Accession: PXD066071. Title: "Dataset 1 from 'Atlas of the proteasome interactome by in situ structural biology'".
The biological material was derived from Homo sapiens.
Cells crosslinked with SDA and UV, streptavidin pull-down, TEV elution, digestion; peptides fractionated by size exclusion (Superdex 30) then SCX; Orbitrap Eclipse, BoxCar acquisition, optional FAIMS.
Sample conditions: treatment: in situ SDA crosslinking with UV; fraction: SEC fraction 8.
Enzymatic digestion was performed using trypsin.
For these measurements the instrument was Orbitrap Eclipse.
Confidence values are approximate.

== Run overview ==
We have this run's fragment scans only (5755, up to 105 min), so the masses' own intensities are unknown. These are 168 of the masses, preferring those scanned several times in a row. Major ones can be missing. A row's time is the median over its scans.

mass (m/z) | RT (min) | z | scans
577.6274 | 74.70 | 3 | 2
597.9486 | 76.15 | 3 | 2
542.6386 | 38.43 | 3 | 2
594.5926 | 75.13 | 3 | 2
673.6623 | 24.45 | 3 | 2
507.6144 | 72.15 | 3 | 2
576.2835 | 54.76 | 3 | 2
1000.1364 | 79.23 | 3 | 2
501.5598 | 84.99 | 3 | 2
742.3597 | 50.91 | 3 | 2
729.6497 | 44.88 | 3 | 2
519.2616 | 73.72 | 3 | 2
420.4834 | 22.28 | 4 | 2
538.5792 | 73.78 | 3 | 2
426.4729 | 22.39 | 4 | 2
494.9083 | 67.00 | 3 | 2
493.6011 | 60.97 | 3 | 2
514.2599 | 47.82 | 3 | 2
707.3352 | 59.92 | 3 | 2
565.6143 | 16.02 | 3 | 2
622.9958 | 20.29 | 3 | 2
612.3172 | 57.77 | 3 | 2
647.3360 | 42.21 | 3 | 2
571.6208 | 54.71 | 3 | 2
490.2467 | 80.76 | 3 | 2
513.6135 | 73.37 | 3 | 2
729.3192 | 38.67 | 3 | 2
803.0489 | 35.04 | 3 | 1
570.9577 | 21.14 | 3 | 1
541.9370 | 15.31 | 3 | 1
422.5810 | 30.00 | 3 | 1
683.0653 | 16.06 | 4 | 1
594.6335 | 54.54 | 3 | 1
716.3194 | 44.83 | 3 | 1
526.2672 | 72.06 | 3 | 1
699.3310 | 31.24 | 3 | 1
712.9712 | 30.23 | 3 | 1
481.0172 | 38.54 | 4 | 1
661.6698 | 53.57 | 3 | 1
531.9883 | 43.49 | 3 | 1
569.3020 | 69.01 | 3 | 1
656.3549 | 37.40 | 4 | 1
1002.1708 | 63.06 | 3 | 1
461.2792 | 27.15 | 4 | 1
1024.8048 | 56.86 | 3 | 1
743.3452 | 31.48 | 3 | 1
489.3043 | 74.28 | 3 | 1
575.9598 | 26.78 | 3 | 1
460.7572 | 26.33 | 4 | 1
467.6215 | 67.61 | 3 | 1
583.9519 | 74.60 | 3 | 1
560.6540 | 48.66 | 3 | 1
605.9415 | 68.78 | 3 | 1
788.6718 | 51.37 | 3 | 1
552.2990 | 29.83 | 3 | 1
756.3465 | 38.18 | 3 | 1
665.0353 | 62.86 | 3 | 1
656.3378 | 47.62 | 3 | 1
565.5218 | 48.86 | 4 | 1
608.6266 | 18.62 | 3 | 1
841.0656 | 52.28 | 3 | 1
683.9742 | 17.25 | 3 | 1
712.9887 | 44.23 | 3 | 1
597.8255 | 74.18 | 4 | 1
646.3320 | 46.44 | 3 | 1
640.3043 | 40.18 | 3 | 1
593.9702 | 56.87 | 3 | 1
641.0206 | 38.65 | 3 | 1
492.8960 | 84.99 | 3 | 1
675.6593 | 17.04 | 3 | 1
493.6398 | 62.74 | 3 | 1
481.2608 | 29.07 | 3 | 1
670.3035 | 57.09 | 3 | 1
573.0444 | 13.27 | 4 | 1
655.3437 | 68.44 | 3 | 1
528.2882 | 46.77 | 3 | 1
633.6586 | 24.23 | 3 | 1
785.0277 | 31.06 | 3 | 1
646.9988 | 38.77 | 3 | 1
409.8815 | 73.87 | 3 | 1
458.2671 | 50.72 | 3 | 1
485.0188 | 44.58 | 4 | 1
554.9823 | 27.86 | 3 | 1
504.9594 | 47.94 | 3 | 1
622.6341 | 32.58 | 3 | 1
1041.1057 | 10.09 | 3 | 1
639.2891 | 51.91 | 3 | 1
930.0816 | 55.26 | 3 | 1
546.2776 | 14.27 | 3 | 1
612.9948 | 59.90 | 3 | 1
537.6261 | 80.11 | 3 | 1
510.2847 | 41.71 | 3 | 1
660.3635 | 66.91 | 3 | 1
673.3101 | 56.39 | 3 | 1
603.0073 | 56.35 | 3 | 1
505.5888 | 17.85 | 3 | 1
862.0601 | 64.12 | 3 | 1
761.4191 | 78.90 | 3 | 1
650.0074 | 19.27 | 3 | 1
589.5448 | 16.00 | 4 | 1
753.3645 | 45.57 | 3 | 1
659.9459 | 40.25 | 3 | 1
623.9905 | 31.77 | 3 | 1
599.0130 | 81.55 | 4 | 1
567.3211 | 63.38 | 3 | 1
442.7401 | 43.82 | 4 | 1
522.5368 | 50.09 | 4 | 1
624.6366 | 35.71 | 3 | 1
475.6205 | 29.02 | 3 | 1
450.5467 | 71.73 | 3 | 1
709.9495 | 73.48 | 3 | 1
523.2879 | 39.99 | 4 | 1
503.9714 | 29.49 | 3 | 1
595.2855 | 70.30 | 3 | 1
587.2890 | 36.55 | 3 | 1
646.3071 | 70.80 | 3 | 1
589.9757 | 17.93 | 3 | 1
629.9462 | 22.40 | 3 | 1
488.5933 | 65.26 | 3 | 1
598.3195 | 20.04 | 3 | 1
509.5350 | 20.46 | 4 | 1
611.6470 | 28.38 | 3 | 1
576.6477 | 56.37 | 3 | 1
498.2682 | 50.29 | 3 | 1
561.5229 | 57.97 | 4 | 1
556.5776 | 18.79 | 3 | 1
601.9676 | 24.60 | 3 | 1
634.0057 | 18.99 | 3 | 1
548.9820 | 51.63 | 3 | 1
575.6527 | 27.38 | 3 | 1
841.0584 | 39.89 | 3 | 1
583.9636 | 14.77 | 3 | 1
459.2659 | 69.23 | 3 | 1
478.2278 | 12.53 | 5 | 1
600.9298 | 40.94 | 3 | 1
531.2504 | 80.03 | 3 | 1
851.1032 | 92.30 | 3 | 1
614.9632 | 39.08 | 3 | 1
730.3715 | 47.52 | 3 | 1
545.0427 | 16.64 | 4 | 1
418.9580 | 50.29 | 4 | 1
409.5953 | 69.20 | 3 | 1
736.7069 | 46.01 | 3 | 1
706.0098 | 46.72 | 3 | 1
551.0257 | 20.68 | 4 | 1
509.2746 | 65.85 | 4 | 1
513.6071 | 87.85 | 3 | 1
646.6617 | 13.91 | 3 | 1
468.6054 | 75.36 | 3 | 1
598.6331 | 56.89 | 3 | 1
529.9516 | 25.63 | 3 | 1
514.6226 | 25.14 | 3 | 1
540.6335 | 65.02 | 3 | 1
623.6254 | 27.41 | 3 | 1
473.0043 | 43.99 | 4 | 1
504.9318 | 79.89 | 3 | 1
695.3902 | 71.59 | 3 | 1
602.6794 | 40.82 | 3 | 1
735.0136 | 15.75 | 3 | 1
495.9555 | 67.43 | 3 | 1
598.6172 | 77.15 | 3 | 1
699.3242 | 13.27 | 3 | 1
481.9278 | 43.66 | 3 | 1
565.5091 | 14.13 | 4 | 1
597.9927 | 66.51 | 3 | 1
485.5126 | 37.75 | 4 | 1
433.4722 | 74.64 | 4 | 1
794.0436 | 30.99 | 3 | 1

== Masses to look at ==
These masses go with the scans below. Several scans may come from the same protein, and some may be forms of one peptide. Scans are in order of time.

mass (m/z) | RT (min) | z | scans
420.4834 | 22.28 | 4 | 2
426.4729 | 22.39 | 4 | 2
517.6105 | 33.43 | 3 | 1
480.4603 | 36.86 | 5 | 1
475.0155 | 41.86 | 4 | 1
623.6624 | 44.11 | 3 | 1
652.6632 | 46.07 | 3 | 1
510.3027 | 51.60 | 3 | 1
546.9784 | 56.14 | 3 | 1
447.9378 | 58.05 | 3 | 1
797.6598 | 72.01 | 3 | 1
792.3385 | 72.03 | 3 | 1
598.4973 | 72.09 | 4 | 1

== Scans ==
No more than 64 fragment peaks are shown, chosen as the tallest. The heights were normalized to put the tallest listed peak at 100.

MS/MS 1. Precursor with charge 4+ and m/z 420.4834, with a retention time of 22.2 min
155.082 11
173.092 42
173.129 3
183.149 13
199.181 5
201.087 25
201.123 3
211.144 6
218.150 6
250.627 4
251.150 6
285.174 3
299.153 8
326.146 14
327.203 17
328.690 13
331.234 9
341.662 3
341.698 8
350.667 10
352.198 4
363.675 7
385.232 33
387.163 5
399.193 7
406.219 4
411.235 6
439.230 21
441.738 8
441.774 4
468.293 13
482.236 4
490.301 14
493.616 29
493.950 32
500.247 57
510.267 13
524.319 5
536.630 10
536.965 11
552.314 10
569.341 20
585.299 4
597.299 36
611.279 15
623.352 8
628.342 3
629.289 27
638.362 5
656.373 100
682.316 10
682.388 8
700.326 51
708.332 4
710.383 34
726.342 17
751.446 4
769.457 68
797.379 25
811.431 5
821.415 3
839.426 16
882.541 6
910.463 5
ID: AELRDDPIISTHLAK
Assignment confidence: 0.99
From: 26S proteasome non-ATPase regulatory subunit 11 (PSMD11, O00231)
Marked peaks: 218.15: y(2) +AK | 331.23: y(3) +L | 468.29: y(4) +H | 569.34: y(5) +T | 285.17: y(5)^2+ | 656.37: y(6) +S | 328.69: y(6)^2+ | 769.46: y(7) +I | 385.23: y(7)^2+ | 882.54: y(8) +I | 441.77: y(8)^2+ | 490.30: y(9)^2+ +P | 327.20: y(9)^3+ | 493.62: y(13)^3+ | 536.63: y(14)^3+ +E | 201.09: b(2) +AE | 585.30: b(5) +LRD | 700.33: b(6) +D | 350.67: b(6)^2+ | 797.38: b(7) +P | 399.19: b(7)^2+ | 910.46: b(8) +I | 201.12: y(2)-17 | 552.31: y(5)-17 | 638.36: y(6)-18 | 751.45: y(7)-18 | 682.32: b(6)-18 | 341.66: b(6)-18^2+ | 173.09: a(2) | 183.15: int(PI-28) | 211.14: int(PI) | 251.15: int(HL) | 326.15: int(STH) | 352.20: int(THL) | 387.16: int(RDD) | 439.23: int(ISTH) | 500.25: int(LRDD) | 493.95: y(13)^3+ isotope | 536.97: y(14)^3+ isotope

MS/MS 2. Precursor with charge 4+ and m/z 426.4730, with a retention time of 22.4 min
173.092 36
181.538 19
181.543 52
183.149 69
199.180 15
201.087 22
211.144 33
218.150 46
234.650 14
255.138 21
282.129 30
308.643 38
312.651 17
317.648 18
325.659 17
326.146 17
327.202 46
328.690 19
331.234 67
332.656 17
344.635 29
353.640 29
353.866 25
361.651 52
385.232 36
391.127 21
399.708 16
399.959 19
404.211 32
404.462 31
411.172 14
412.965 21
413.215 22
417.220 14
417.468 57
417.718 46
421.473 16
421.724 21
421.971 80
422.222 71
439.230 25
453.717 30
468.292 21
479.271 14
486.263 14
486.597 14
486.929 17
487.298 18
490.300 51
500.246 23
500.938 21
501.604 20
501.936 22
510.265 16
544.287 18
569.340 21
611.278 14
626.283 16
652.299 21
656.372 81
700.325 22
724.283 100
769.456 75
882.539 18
Relative to scan 1, this peptide measures about 23.96 Da heavier. Recurring here: scan 1's y(5), y(6), y(6)^2+, y(7), y(7)^2+, y(8), y(9)^2+ and y(9)^3+. Moved by the same mass, divided by the ion's charge: scan 1's b(6) to 724.28, b(7)^2+ to 411.17, y(13)^3+ to 501.60.
ID: AELRDDPIISTHLAK + an aluminium ion in place of three protons (+23.958 Da) (site open)
Assignment confidence: 0.90
From: 26S proteasome non-ATPase regulatory subunit 11 (PSMD11, O00231)
Marked peaks: 218.15: y(2) +AK | 331.23: y(3) +L | 468.29: y(4) +H | 234.65: y(4)^2+ | 569.34: y(5) +T | 656.37: y(6) +S | 328.69: y(6)^2+ | 769.46: y(7) +I | 385.23: y(7)^2+ | 882.54: y(8) +I | 490.30: y(9)^2+ +P | 327.20: y(9)^3+ | 501.60: y(13)^3+ | 201.09: b(2) +AE | 724.28: b(6) | 411.17: b(7)^2+ +P | 353.64: b(6)-18^2+ | 173.09: a(2) | 421.97: precursor-18^4+ | 183.15: int(PI-28) | 211.14: int(PI) | 326.15: int(STH) | 439.23: int(ISTH) | 422.22: precursor-18^4+ isotope | 501.94: y(13)^3+ isotope

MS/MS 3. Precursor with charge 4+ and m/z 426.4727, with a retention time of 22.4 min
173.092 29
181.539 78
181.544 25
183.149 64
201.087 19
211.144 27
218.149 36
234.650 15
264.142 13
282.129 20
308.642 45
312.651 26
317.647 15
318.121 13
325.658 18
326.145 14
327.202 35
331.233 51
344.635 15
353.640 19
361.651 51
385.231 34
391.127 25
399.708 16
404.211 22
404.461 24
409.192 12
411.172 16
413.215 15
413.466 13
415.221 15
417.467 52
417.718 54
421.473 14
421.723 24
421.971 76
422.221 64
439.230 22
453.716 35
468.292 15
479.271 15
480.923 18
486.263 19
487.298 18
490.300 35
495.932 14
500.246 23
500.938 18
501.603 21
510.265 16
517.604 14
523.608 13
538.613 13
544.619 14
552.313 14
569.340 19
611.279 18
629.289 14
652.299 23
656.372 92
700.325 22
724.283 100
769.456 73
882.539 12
Same precursor as scan 2 and at about the same time. Recurring here: scan 2's y(5), y(6), y(7), y(7)^2+, y(8), y(9)^2+, y(9)^3+ and y(13)^3+.
ID: AELRDDPIISTHLAK with an aluminium ion in place of three protons (+23.958 Da) (unlocalised)
Assignment confidence: 0.90
From: 26S proteasome non-ATPase regulatory subunit 11 (PSMD11, O00231)
Marked peaks: 218.15: y(2) +AK | 331.23: y(3) +L | 468.29: y(4) +H | 234.65: y(4)^2+ | 569.34: y(5) +T | 656.37: y(6) +S | 769.46: y(7) +I | 385.23: y(7)^2+ | 882.54: y(8) +I | 490.30: y(9)^2+ +P | 327.20: y(9)^3+ | 501.60: y(13)^3+ | 544.62: y(14)^3+ +E | 201.09: b(2) +AE | 724.28: b(6) | 411.17: b(7)^2+ +P | 552.31: y(5)-17 | 353.64: b(6)-18^2+ | 173.09: a(2) | 421.97: precursor-18^4+ | 183.15: int(PI-28) | 211.14: int(PI) | 326.15: int(STH) | 439.23: int(ISTH) | 422.22: precursor-18^4+ isotope

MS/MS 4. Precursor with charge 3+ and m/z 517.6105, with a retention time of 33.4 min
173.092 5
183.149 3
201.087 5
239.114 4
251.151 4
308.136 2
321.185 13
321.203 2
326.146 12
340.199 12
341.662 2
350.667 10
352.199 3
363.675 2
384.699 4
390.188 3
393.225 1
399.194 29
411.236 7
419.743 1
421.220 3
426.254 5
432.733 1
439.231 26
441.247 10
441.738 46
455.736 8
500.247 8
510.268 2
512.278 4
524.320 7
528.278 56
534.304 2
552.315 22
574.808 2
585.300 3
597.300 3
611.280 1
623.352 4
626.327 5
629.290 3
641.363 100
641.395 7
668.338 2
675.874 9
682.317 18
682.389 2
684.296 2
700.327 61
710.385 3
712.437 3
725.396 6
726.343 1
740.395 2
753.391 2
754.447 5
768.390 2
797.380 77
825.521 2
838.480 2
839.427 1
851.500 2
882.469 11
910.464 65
Compared with scan 1, this peptide measures about 128.09 Da lighter. Shared peaks include scan 1's b(2), b(5), b(6), b(6)^2+, b(7), b(7)^2+ and b(8). Moved by the same mass, divided by the ion's charge: scan 1's y(4) to 340.20 (y(3) here), y(5) to 441.25 (y(4) here), y(6) to 528.28 (y(5) here), y(7) to 641.36 (y(6) here), y(7)^2+ to 321.19 (y(6)^2+ here).
ID: AELRDDPIISTHLA
Assignment confidence: 0.99
From: 26S proteasome non-ATPase regulatory subunit 11 (PSMD11, O00231)
Marked peaks: 340.20: y(3) +HLA | 441.25: y(4) +T | 528.28: y(5) +S | 641.36: y(6) +I | 321.19: y(6)^2+ | 754.45: y(7) +I | 851.50: y(8) +P | 426.25: y(8)^2+ | 675.87: y(12)^2+ | 740.40: y(13)^2+ +E | 201.09: b(2) +AE | 585.30: b(5) +LRD | 700.33: b(6) +D | 350.67: b(6)^2+ | 797.38: b(7) +P | 399.19: b(7)^2+ | 910.46: b(8) +I | 455.74: b(8)^2+ | 512.28: b(9)^2+ +I | 510.27: y(5)-18 | 623.35: y(6)-18 | 682.32: b(6)-18 | 341.66: b(6)-18^2+ | 390.19: b(7)-18^2+ | 173.09: a(2) | 882.47: a(8) | 239.11: int(TH) | 251.15: int(HL) | 308.14: int(STH-18) | 326.15: int(STH) | 352.20: int(THL) | 439.23: int(ISTH) | 500.25: int(LRDD)

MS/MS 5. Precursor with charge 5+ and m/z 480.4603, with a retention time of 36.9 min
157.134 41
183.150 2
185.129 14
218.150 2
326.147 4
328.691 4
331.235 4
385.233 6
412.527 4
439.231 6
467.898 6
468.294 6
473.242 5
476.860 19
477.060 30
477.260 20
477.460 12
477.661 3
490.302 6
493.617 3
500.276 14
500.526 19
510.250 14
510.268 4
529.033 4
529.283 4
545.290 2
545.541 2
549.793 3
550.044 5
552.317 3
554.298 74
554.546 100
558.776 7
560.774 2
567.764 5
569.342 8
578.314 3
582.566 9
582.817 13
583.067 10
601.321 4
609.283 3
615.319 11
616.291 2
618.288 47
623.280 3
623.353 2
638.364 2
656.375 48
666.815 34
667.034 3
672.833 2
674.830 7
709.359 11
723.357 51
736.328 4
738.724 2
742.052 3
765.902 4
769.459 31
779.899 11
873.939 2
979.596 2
Against scan 1, the neutral mass is about 719.36 Da heavier. Shared peaks include that scan's y(4), y(5), y(6), y(6)^2+, y(7), y(7)^2+, y(9)^2+ and y(13)^3+.
ID: ALTDYRAELRDDPIISTHLAK
Assignment confidence: 0.90
From: 26S proteasome non-ATPase regulatory subunit 11 (PSMD11, O00231)
Marked peaks: 218.15: y(2) +AK | 331.24: y(3) +L | 468.29: y(4) +H | 569.34: y(5) +T | 656.38: y(6) +S | 328.69: y(6)^2+ | 769.46: y(7) +I | 385.23: y(7)^2+ | 979.60: y(9) +PI | 490.30: y(9)^2+ | 493.62: y(13)^3+ | 738.72: y(19)^3+ | 185.13: b(2) +AL | 552.32: y(5)-17 | 638.36: y(6)-18 | 157.13: a(2) | 476.86: precursor-18^5+ | 477.06: precursor-17^5+ | 326.15: int(STH) | 439.23: int(ISTH) | 477.26: precursor-17^5+ isotope | 477.46: precursor-17^5+ 2nd isotope | 477.66: precursor-17^5+ 3rd isotope

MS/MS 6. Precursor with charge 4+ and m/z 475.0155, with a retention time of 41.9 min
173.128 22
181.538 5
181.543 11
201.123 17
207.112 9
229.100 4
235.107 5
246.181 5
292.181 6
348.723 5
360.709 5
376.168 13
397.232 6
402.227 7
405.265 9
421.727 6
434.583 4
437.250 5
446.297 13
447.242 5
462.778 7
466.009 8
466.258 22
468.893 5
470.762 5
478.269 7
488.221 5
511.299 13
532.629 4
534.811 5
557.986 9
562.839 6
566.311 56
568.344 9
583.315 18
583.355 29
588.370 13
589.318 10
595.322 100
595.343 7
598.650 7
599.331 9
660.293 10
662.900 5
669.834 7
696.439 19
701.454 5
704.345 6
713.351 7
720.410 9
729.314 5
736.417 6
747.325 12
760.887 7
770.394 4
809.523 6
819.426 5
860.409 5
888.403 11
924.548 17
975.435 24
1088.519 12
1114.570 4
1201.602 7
ID: LSTDREASIDILHSIVK
Assignment confidence: 0.99
From: 26S proteasome non-ATPase regulatory subunit 11 (PSMD11, O00231)
Marked peaks: 246.18: y(2) +VK | 446.30: y(4) +SI | 583.36: y(5) +H | 292.18: y(5)^2+ | 696.44: y(6) +L | 348.72: y(6)^2+ | 809.52: y(7) +I | 405.27: y(7)^2+ | 924.55: y(8) +D | 462.78: y(8)^2+ | 562.84: y(10)^2+ +SI | 532.63: y(14)^3+ | 566.31: y(15)^3+ +T | 595.32: y(16)^3+ +S | 201.12: b(2) +LS | 860.41: b(8) | 1088.52: b(10) +ID | 1201.60: b(11) +I | 760.89: b(14)-18^2+ | 173.13: a(2) | 470.76: precursor-17^4+ | 437.25: int(HSIV)

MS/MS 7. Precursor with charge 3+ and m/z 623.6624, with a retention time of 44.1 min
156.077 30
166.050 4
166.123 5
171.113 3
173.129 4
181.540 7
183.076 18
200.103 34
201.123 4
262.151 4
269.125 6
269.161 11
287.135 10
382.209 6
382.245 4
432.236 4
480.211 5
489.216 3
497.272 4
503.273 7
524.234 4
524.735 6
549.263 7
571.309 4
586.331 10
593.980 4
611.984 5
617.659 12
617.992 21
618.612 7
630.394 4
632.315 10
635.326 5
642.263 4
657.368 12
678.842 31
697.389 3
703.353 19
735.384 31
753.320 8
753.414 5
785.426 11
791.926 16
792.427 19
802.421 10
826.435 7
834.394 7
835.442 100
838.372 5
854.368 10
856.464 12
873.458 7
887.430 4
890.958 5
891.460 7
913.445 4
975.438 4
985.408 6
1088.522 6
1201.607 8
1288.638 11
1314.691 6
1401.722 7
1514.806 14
ID: AQSLLSTDREASIDILH
Assignment confidence: 0.99
From: 26S proteasome non-ATPase regulatory subunit 11 (PSMD11, O00231)
Marked peaks: 156.08: y(1) +H | 269.16: y(2) +L | 382.25: y(3) +I | 497.27: y(4) +D | 697.39: y(6) +SI | 635.33: y(11)^2+ | 678.84: y(12)^2+ +S | 735.38: y(13)^2+ +L | 791.93: y(14)^2+ +L | 835.44: y(15)^2+ +S | 200.10: b(2) +AQ | 287.14: b(3) +S | 826.44: y(15)-18^2+ | 890.96: y(16)-17^2+ | 183.08: b(2)-17 | 269.13: b(3)-18 | 382.21: b(4)-18 | 617.66: precursor-18^3+ | 617.99: precursor-17^3+ | 173.13: int(SL-28) | 201.12: int(SL) | 792.43: y(14)^2+ isotope | 891.46: y(16)-17^2+ isotope

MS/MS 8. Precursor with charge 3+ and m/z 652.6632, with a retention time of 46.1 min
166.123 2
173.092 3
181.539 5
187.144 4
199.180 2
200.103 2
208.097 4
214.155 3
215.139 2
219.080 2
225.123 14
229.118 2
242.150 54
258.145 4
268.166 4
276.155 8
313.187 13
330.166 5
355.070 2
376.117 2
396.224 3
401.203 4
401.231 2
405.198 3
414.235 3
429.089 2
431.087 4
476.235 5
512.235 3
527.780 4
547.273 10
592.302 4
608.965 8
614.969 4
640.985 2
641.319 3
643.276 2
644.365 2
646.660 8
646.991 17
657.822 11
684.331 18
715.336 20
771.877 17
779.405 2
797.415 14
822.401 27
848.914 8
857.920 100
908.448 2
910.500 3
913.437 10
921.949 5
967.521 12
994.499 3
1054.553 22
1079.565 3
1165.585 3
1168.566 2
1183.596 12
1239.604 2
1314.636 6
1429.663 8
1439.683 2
ID: LQATLDMQ(deam)SGIIHAAEEK
Assignment confidence: 0.99
From: 26S proteasome non-ATPase regulatory subunit 11 (PSMD11, O00231)
Marked peaks: 276.16: y(2) +EK | 405.20: y(3) +E | 476.24: y(4) +A | 547.27: y(5) +A | 684.33: y(6) +H | 797.42: y(7) +I | 910.50: y(8) +I | 967.52: y(9) +G | 1054.55: y(10) +S | 527.78: y(10)^2+ | 1183.60: y(11) +Q(deam) | 592.30: y(11)^2+ | 1314.64: y(12) +M | 657.82: y(12)^2+ | 1429.66: y(13) +D | 715.34: y(13)^2+ | 771.88: y(14)^2+ +L | 822.40: y(15)^2+ +T | 857.92: y(16)^2+ +A | 921.95: y(17)^2+ +Q | 614.97: y(17)^3+ | 242.15: b(2) +LQ | 313.19: b(3) +A | 414.24: b(4) +T | 258.15: y(2)-18 | 779.41: y(7)-18 | 1165.59: y(11)-18 | 848.91: y(16)-18^2+ | 913.44: y(17)-17^2+ | 225.12: b(2)-17 | 396.22: b(4)-18 | 214.16: a(2) | 646.66: precursor-18^3+ | 646.99: precursor-17^3+ | 173.09: int(AT) | 187.14: int(TL-28) | 200.10: int(QA) | 215.14: int(TL) | 229.12: int(LD) | 330.17: int(TLD) | 376.12: int(DMQ(deam)) | 401.20: int(ATLD)

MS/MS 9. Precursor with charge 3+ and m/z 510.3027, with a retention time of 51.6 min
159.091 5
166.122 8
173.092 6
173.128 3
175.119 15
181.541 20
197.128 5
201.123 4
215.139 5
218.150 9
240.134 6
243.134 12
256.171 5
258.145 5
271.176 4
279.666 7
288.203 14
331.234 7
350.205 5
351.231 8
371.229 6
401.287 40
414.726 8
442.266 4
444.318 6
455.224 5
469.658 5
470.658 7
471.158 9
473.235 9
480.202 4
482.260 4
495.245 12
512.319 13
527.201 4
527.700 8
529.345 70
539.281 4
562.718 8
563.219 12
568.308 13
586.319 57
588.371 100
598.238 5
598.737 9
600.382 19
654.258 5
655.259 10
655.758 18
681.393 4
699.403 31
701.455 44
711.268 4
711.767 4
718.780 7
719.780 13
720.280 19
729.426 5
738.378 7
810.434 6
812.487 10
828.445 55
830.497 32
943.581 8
ID: KEQSILELGSLLAK
Assignment confidence: 0.99
From: 26S proteasome non-ATPase regulatory subunit 11 (PSMD11, O00231)
Marked peaks: 218.15: y(2) +AK | 331.23: y(3) +L | 166.12: y(3)^2+ | 444.32: y(4) +L | 588.37: y(6) +GS | 701.46: y(7) +L | 351.23: y(7)^2+ | 830.50: y(8) +E | 943.58: y(9) +L | 258.15: b(2) +KE | 473.24: b(4) +QS | 586.32: b(5) +I | 699.40: b(6) +L | 350.21: b(6)^2+ | 828.45: b(7) +E | 414.73: b(7)^2+ | 201.12: y(2)-17 | 812.49: y(8)-18 | 240.13: b(2)-18 | 455.22: b(4)-18 | 568.31: b(5)-18 | 681.39: b(6)-18 | 810.43: b(7)-18 | 215.14: int(LE-28) | 243.13: int(LE) | 371.23: int(LGSL) | 442.27: int(QSIL)

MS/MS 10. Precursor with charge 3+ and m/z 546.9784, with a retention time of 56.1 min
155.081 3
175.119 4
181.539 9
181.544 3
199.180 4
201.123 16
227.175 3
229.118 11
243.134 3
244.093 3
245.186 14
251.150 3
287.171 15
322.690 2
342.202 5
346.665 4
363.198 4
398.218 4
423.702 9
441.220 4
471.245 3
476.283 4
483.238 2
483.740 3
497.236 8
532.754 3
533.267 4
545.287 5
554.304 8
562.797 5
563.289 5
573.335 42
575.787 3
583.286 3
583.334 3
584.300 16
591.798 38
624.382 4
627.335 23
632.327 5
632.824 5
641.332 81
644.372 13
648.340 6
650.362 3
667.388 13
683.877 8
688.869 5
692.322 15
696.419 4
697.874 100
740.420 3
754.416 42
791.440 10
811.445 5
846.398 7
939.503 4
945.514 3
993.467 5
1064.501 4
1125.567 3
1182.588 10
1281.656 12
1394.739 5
ID: KFHGILDQGEGVLII
Assignment confidence: 0.99
From: 26S proteasome non-ATPase regulatory subunit 11 (PSMD11, O00231)
Marked peaks: 245.19: y(2) +II | 583.33: b(5) | 696.42: b(6) +L | 811.45: b(7) +D | 939.50: b(8) +Q | 1125.57: b(10) +GE | 563.29: b(10)^2+ | 1182.59: b(11) +G | 591.80: b(11)^2+ | 1281.66: b(12) +V | 641.33: b(12)^2+ | 1394.74: b(13) +L | 697.87: b(13)^2+ | 754.42: b(14)^2+ +I | 227.18: y(2)-18 | 583.29: b(11)-17^2+ | 632.33: b(12)-18^2+ | 632.82: b(12)-17^2+ | 688.87: b(13)-18^2+ | 201.12: int(LD-28) | 229.12: int(LD) | 244.09: int(DQ) | 342.20: int(ILD)

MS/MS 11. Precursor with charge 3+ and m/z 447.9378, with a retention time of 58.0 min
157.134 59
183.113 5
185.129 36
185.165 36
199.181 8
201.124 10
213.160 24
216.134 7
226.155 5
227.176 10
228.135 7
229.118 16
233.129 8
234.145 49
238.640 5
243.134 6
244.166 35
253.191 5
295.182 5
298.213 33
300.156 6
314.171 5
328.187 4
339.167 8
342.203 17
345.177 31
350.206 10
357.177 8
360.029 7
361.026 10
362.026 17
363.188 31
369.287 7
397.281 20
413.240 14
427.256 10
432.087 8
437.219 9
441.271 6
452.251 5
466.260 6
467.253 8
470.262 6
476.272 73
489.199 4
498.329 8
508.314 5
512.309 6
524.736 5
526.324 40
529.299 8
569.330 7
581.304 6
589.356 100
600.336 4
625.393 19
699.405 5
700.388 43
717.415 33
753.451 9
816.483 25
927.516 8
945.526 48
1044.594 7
ID: ALLVEVQLLESK
Assignment confidence: 0.99
From: 26S proteasome non-ATPase regulatory subunit 11 (PSMD11, O00231)
Marked peaks: 234.15: y(2) +SK | 363.19: y(3) +E | 476.27: y(4) +L | 238.64: y(4)^2+ | 589.36: y(5) +L | 295.18: y(5)^2+ | 717.42: y(6) +Q | 816.48: y(7) +V | 945.53: y(8) +E | 1044.59: y(9) +V | 185.13: b(2) +AL | 298.21: b(3) +L | 397.28: b(4) +V | 526.32: b(5) +E | 625.39: b(6) +V | 753.45: b(7) +Q | 216.13: y(2)-18 | 345.18: y(3)-18 | 699.41: y(6)-18 | 700.39: y(6)-17 | 350.21: y(6)-18^2+ | 927.52: y(8)-18 | 508.31: b(5)-18 | 157.13: a(2) | 369.29: a(4) | 498.33: a(5) | 185.17: int(LV-28) | 199.18: int(LL-28) | 201.12: int(VE-28) | 213.16: int(LV) | 227.18: int(LL) | 228.14: int(VQ) | 229.12: int(VE) | 243.13: int(LE) | 328.19: int(VEV) | 339.17: int(EVQ-18) | 342.20: int(LVE) | 357.18: int(EVQ) | 441.27: int(LVEV) | 470.26: int(EVQL)

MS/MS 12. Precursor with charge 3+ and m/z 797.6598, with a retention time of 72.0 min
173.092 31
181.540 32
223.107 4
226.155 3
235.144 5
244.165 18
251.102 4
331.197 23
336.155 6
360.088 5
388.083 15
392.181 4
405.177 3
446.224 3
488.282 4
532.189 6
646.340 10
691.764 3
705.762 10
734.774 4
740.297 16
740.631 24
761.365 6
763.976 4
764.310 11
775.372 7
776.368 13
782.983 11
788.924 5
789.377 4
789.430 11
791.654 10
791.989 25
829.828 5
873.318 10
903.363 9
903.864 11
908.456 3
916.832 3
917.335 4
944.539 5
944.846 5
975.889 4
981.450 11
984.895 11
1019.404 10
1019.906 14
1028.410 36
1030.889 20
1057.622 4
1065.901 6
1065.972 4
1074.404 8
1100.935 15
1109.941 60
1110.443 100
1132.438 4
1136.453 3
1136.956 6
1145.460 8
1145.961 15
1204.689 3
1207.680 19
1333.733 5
ID: TAYSYFYEAFEGYDSIDSPK and a calcium ion in place of two protons (+37.947 Da), position not fixed by the fragments
Assignment confidence: 0.90
From: 26S proteasome non-ATPase regulatory subunit 11 (PSMD11, O00231)
Marked peaks: 244.17: y(2) +PK | 331.20: y(3) +S | 446.22: y(4) +D | 646.34: y(6) +SI | 761.37: y(7) +D | 981.45: y(9) +GY | 829.83: y(14)^2+ | 903.36: y(15)^2+ +F | 984.90: y(16)^2+ +Y | 1028.41: y(17)^2+ +S | 1109.94: y(18)^2+ +Y | 740.30: y(18)^3+ | 1145.46: y(19)^2+ +A | 763.98: y(19)^3+ | 173.09: b(2) +TA | 336.16: b(3) +Y | 226.16: y(2)-18 | 975.89: y(16)-18^2+ | 1019.40: y(17)-18^2+ | 1019.91: y(17)-17^2+ | 1100.94: y(18)-18^2+ | 1136.45: y(19)-18^2+ | 1136.96: y(19)-17^2+ | 405.18: b(4)-18 | 791.65: precursor-18^3+ | 791.99: precursor-17^3+ | 223.11: int(YS-28) | 251.10: int(YS) | 740.63: y(18)^3+ isotope | 903.86: y(15)^2+ isotope | 1110.44: y(18)^2+ isotope | 1145.96: y(19)^2+ isotope

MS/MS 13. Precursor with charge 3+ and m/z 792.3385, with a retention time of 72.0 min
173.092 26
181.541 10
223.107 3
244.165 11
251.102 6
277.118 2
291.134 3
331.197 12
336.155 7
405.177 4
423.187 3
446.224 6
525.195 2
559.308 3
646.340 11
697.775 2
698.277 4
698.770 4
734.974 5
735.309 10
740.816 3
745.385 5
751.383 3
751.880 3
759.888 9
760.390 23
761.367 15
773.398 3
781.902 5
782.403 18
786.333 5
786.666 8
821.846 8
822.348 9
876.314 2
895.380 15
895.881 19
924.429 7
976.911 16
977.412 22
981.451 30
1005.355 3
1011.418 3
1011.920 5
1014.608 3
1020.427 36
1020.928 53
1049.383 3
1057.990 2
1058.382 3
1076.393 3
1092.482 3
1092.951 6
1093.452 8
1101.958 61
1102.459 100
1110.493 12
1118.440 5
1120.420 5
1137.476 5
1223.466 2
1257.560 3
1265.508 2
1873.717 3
Relative to scan 12, the neutral mass is about 15.96 Da lighter. The peaks in common include scan 12's b(2), b(3), y(2), y(3), y(4), y(6), y(7) and y(9). Moved by the same mass, divided by the ion's charge: scan 12's y(14)^2+ to 821.85, y(15)^2+ to 895.38, y(16)^2+ to 976.91, y(17)^2+ to 1020.43, y(18)^2+ to 1101.96.
ID: TAYSYFYEAFEGYDSIDSPK, carrying a sodium ion in place of a proton (+21.982 Da) at an undetermined site
Assignment confidence: 0.90
From: 26S proteasome non-ATPase regulatory subunit 11 (PSMD11, O00231)
Marked peaks: 244.17: y(2) +PK | 331.20: y(3) +S | 446.22: y(4) +D | 559.31: y(5) +I | 646.34: y(6) +S | 761.37: y(7) +D | 924.43: y(8) +Y | 981.45: y(9) +G | 1110.49: y(10) +E | 1257.56: y(11) +F | 821.85: y(14)^2+ +YE(na)A | 895.38: y(15)^2+ +F | 976.91: y(16)^2+ +Y | 1020.43: y(17)^2+ +S | 1101.96: y(18)^2+ +Y | 734.97: y(18)^3+ | 1137.48: y(19)^2+ +A | 173.09: b(2) +TA | 336.16: b(3) +Y | 423.19: b(4) +S | 1118.44: b(9) | 1265.51: b(10) +F | 1092.48: y(10)-18 | 1011.42: y(17)-18^2+ | 1011.92: y(17)-17^2+ | 1092.95: y(18)-18^2+ | 405.18: b(4)-18 | 786.33: precursor-18^3+ | 786.67: precursor-17^3+ | 223.11: int(YS-28) | 251.10: int(YS) | 277.12: int(FE) | 735.31: y(18)^3+ isotope | 822.35: y(14)^2+ isotope | 895.88: y(15)^2+ isotope | 977.41: y(16)^2+ isotope | 1020.93: y(17)^2+ isotope | 1093.45: y(18)-18^2+ isotope | 1102.46: y(18)^2+ isotope

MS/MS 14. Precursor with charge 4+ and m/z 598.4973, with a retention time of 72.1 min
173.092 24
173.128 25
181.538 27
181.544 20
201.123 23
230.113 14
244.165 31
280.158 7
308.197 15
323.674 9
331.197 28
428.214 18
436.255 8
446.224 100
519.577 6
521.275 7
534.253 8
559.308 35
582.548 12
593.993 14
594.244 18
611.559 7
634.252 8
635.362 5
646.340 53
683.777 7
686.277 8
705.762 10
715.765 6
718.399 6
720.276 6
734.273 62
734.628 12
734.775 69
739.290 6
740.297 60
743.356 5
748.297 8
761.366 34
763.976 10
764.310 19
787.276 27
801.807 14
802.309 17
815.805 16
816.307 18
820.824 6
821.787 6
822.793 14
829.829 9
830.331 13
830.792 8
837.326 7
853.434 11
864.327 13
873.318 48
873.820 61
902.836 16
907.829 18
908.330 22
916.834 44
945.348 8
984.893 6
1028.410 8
The same neutral mass as scan 12, in a different charge state and at about the same time. Recurring here: scan 12's y(2), y(3), y(4), y(6), y(7), y(14)^2+, y(16)^2+ and y(17)^2+.
ID: TAYSYFYEAFEGYDSIDSPK with a calcium ion in place of two protons (+37.947 Da); the site is not settled
Assignment confidence: 0.90
From: 26S proteasome non-ATPase regulatory subunit 11 (PSMD11, O00231)
Marked peaks: 244.17: y(2) +PK | 331.20: y(3) +S | 446.22: y(4) +D | 559.31: y(5) +I | 280.16: y(5)^2+ | 646.34: y(6) +S | 323.67: y(6)^2+ | 761.37: y(7) +D | 748.30: y(13)^2+ | 829.83: y(14)^2+ +Y | 984.89: y(16)^2+ +YF | 1028.41: y(17)^2+ +S | 173.09: b(2) +TA | 428.21: y(4)-18 | 743.36: y(7)-18 | 739.29: y(13)-18^2+ | 820.82: y(14)-18^2+ | 593.99: precursor-18^4+ | 594.24: precursor-17^4+ | 830.33: y(14)^2+ isotope

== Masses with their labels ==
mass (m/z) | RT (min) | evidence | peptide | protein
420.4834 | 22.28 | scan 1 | AELRDDPIISTHLAK | PSMD11
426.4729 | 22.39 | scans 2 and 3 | AELRDDPIISTHLAK and an aluminium ion in place of three protons (+23.958 Da), position not fixed by the fragments | PSMD11
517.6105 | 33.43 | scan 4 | AELRDDPIISTHLA | PSMD11
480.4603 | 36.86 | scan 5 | ALTDYRAELRDDPIISTHLAK | PSMD11
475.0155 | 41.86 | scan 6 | LSTDREASIDILHSIVK | PSMD11
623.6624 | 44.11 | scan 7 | AQSLLSTDREASIDILH | PSMD11
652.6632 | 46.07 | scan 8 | LQATLDMQ(deam)SGIIHAAEEK | PSMD11
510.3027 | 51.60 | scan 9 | KEQSILELGSLLAK | PSMD11
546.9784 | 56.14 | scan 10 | KFHGILDQGEGVLII | PSMD11
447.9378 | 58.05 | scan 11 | ALLVEVQLLESK | PSMD11
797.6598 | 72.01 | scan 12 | TAYSYFYEAFEGYDSIDSPK plus a calcium ion in place of two protons (+37.947 Da), site not determined | PSMD11
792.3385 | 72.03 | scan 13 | TAYSYFYEAFEGYDSIDSPK + a sodium ion in place of a proton (+21.982 Da) (site open) | PSMD11
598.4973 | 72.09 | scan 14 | TAYSYFYEAFEGYDSIDSPK with a calcium ion in place of two protons (+37.947 Da) (unlocalised) | PSMD11

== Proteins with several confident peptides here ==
- Scans 1, 2, 3, 4, 5, 6, 7, 8, 9, 10, 11, 12, 13 and 14: 10 peptides of 26S proteasome non-ATPase regulatory subunit 11 (PSMD11, O00231). These scans cover residues 12-32, 46-59, 164-175, 206-223, 227-246, 305-325 and 373-387 of its 422 residues.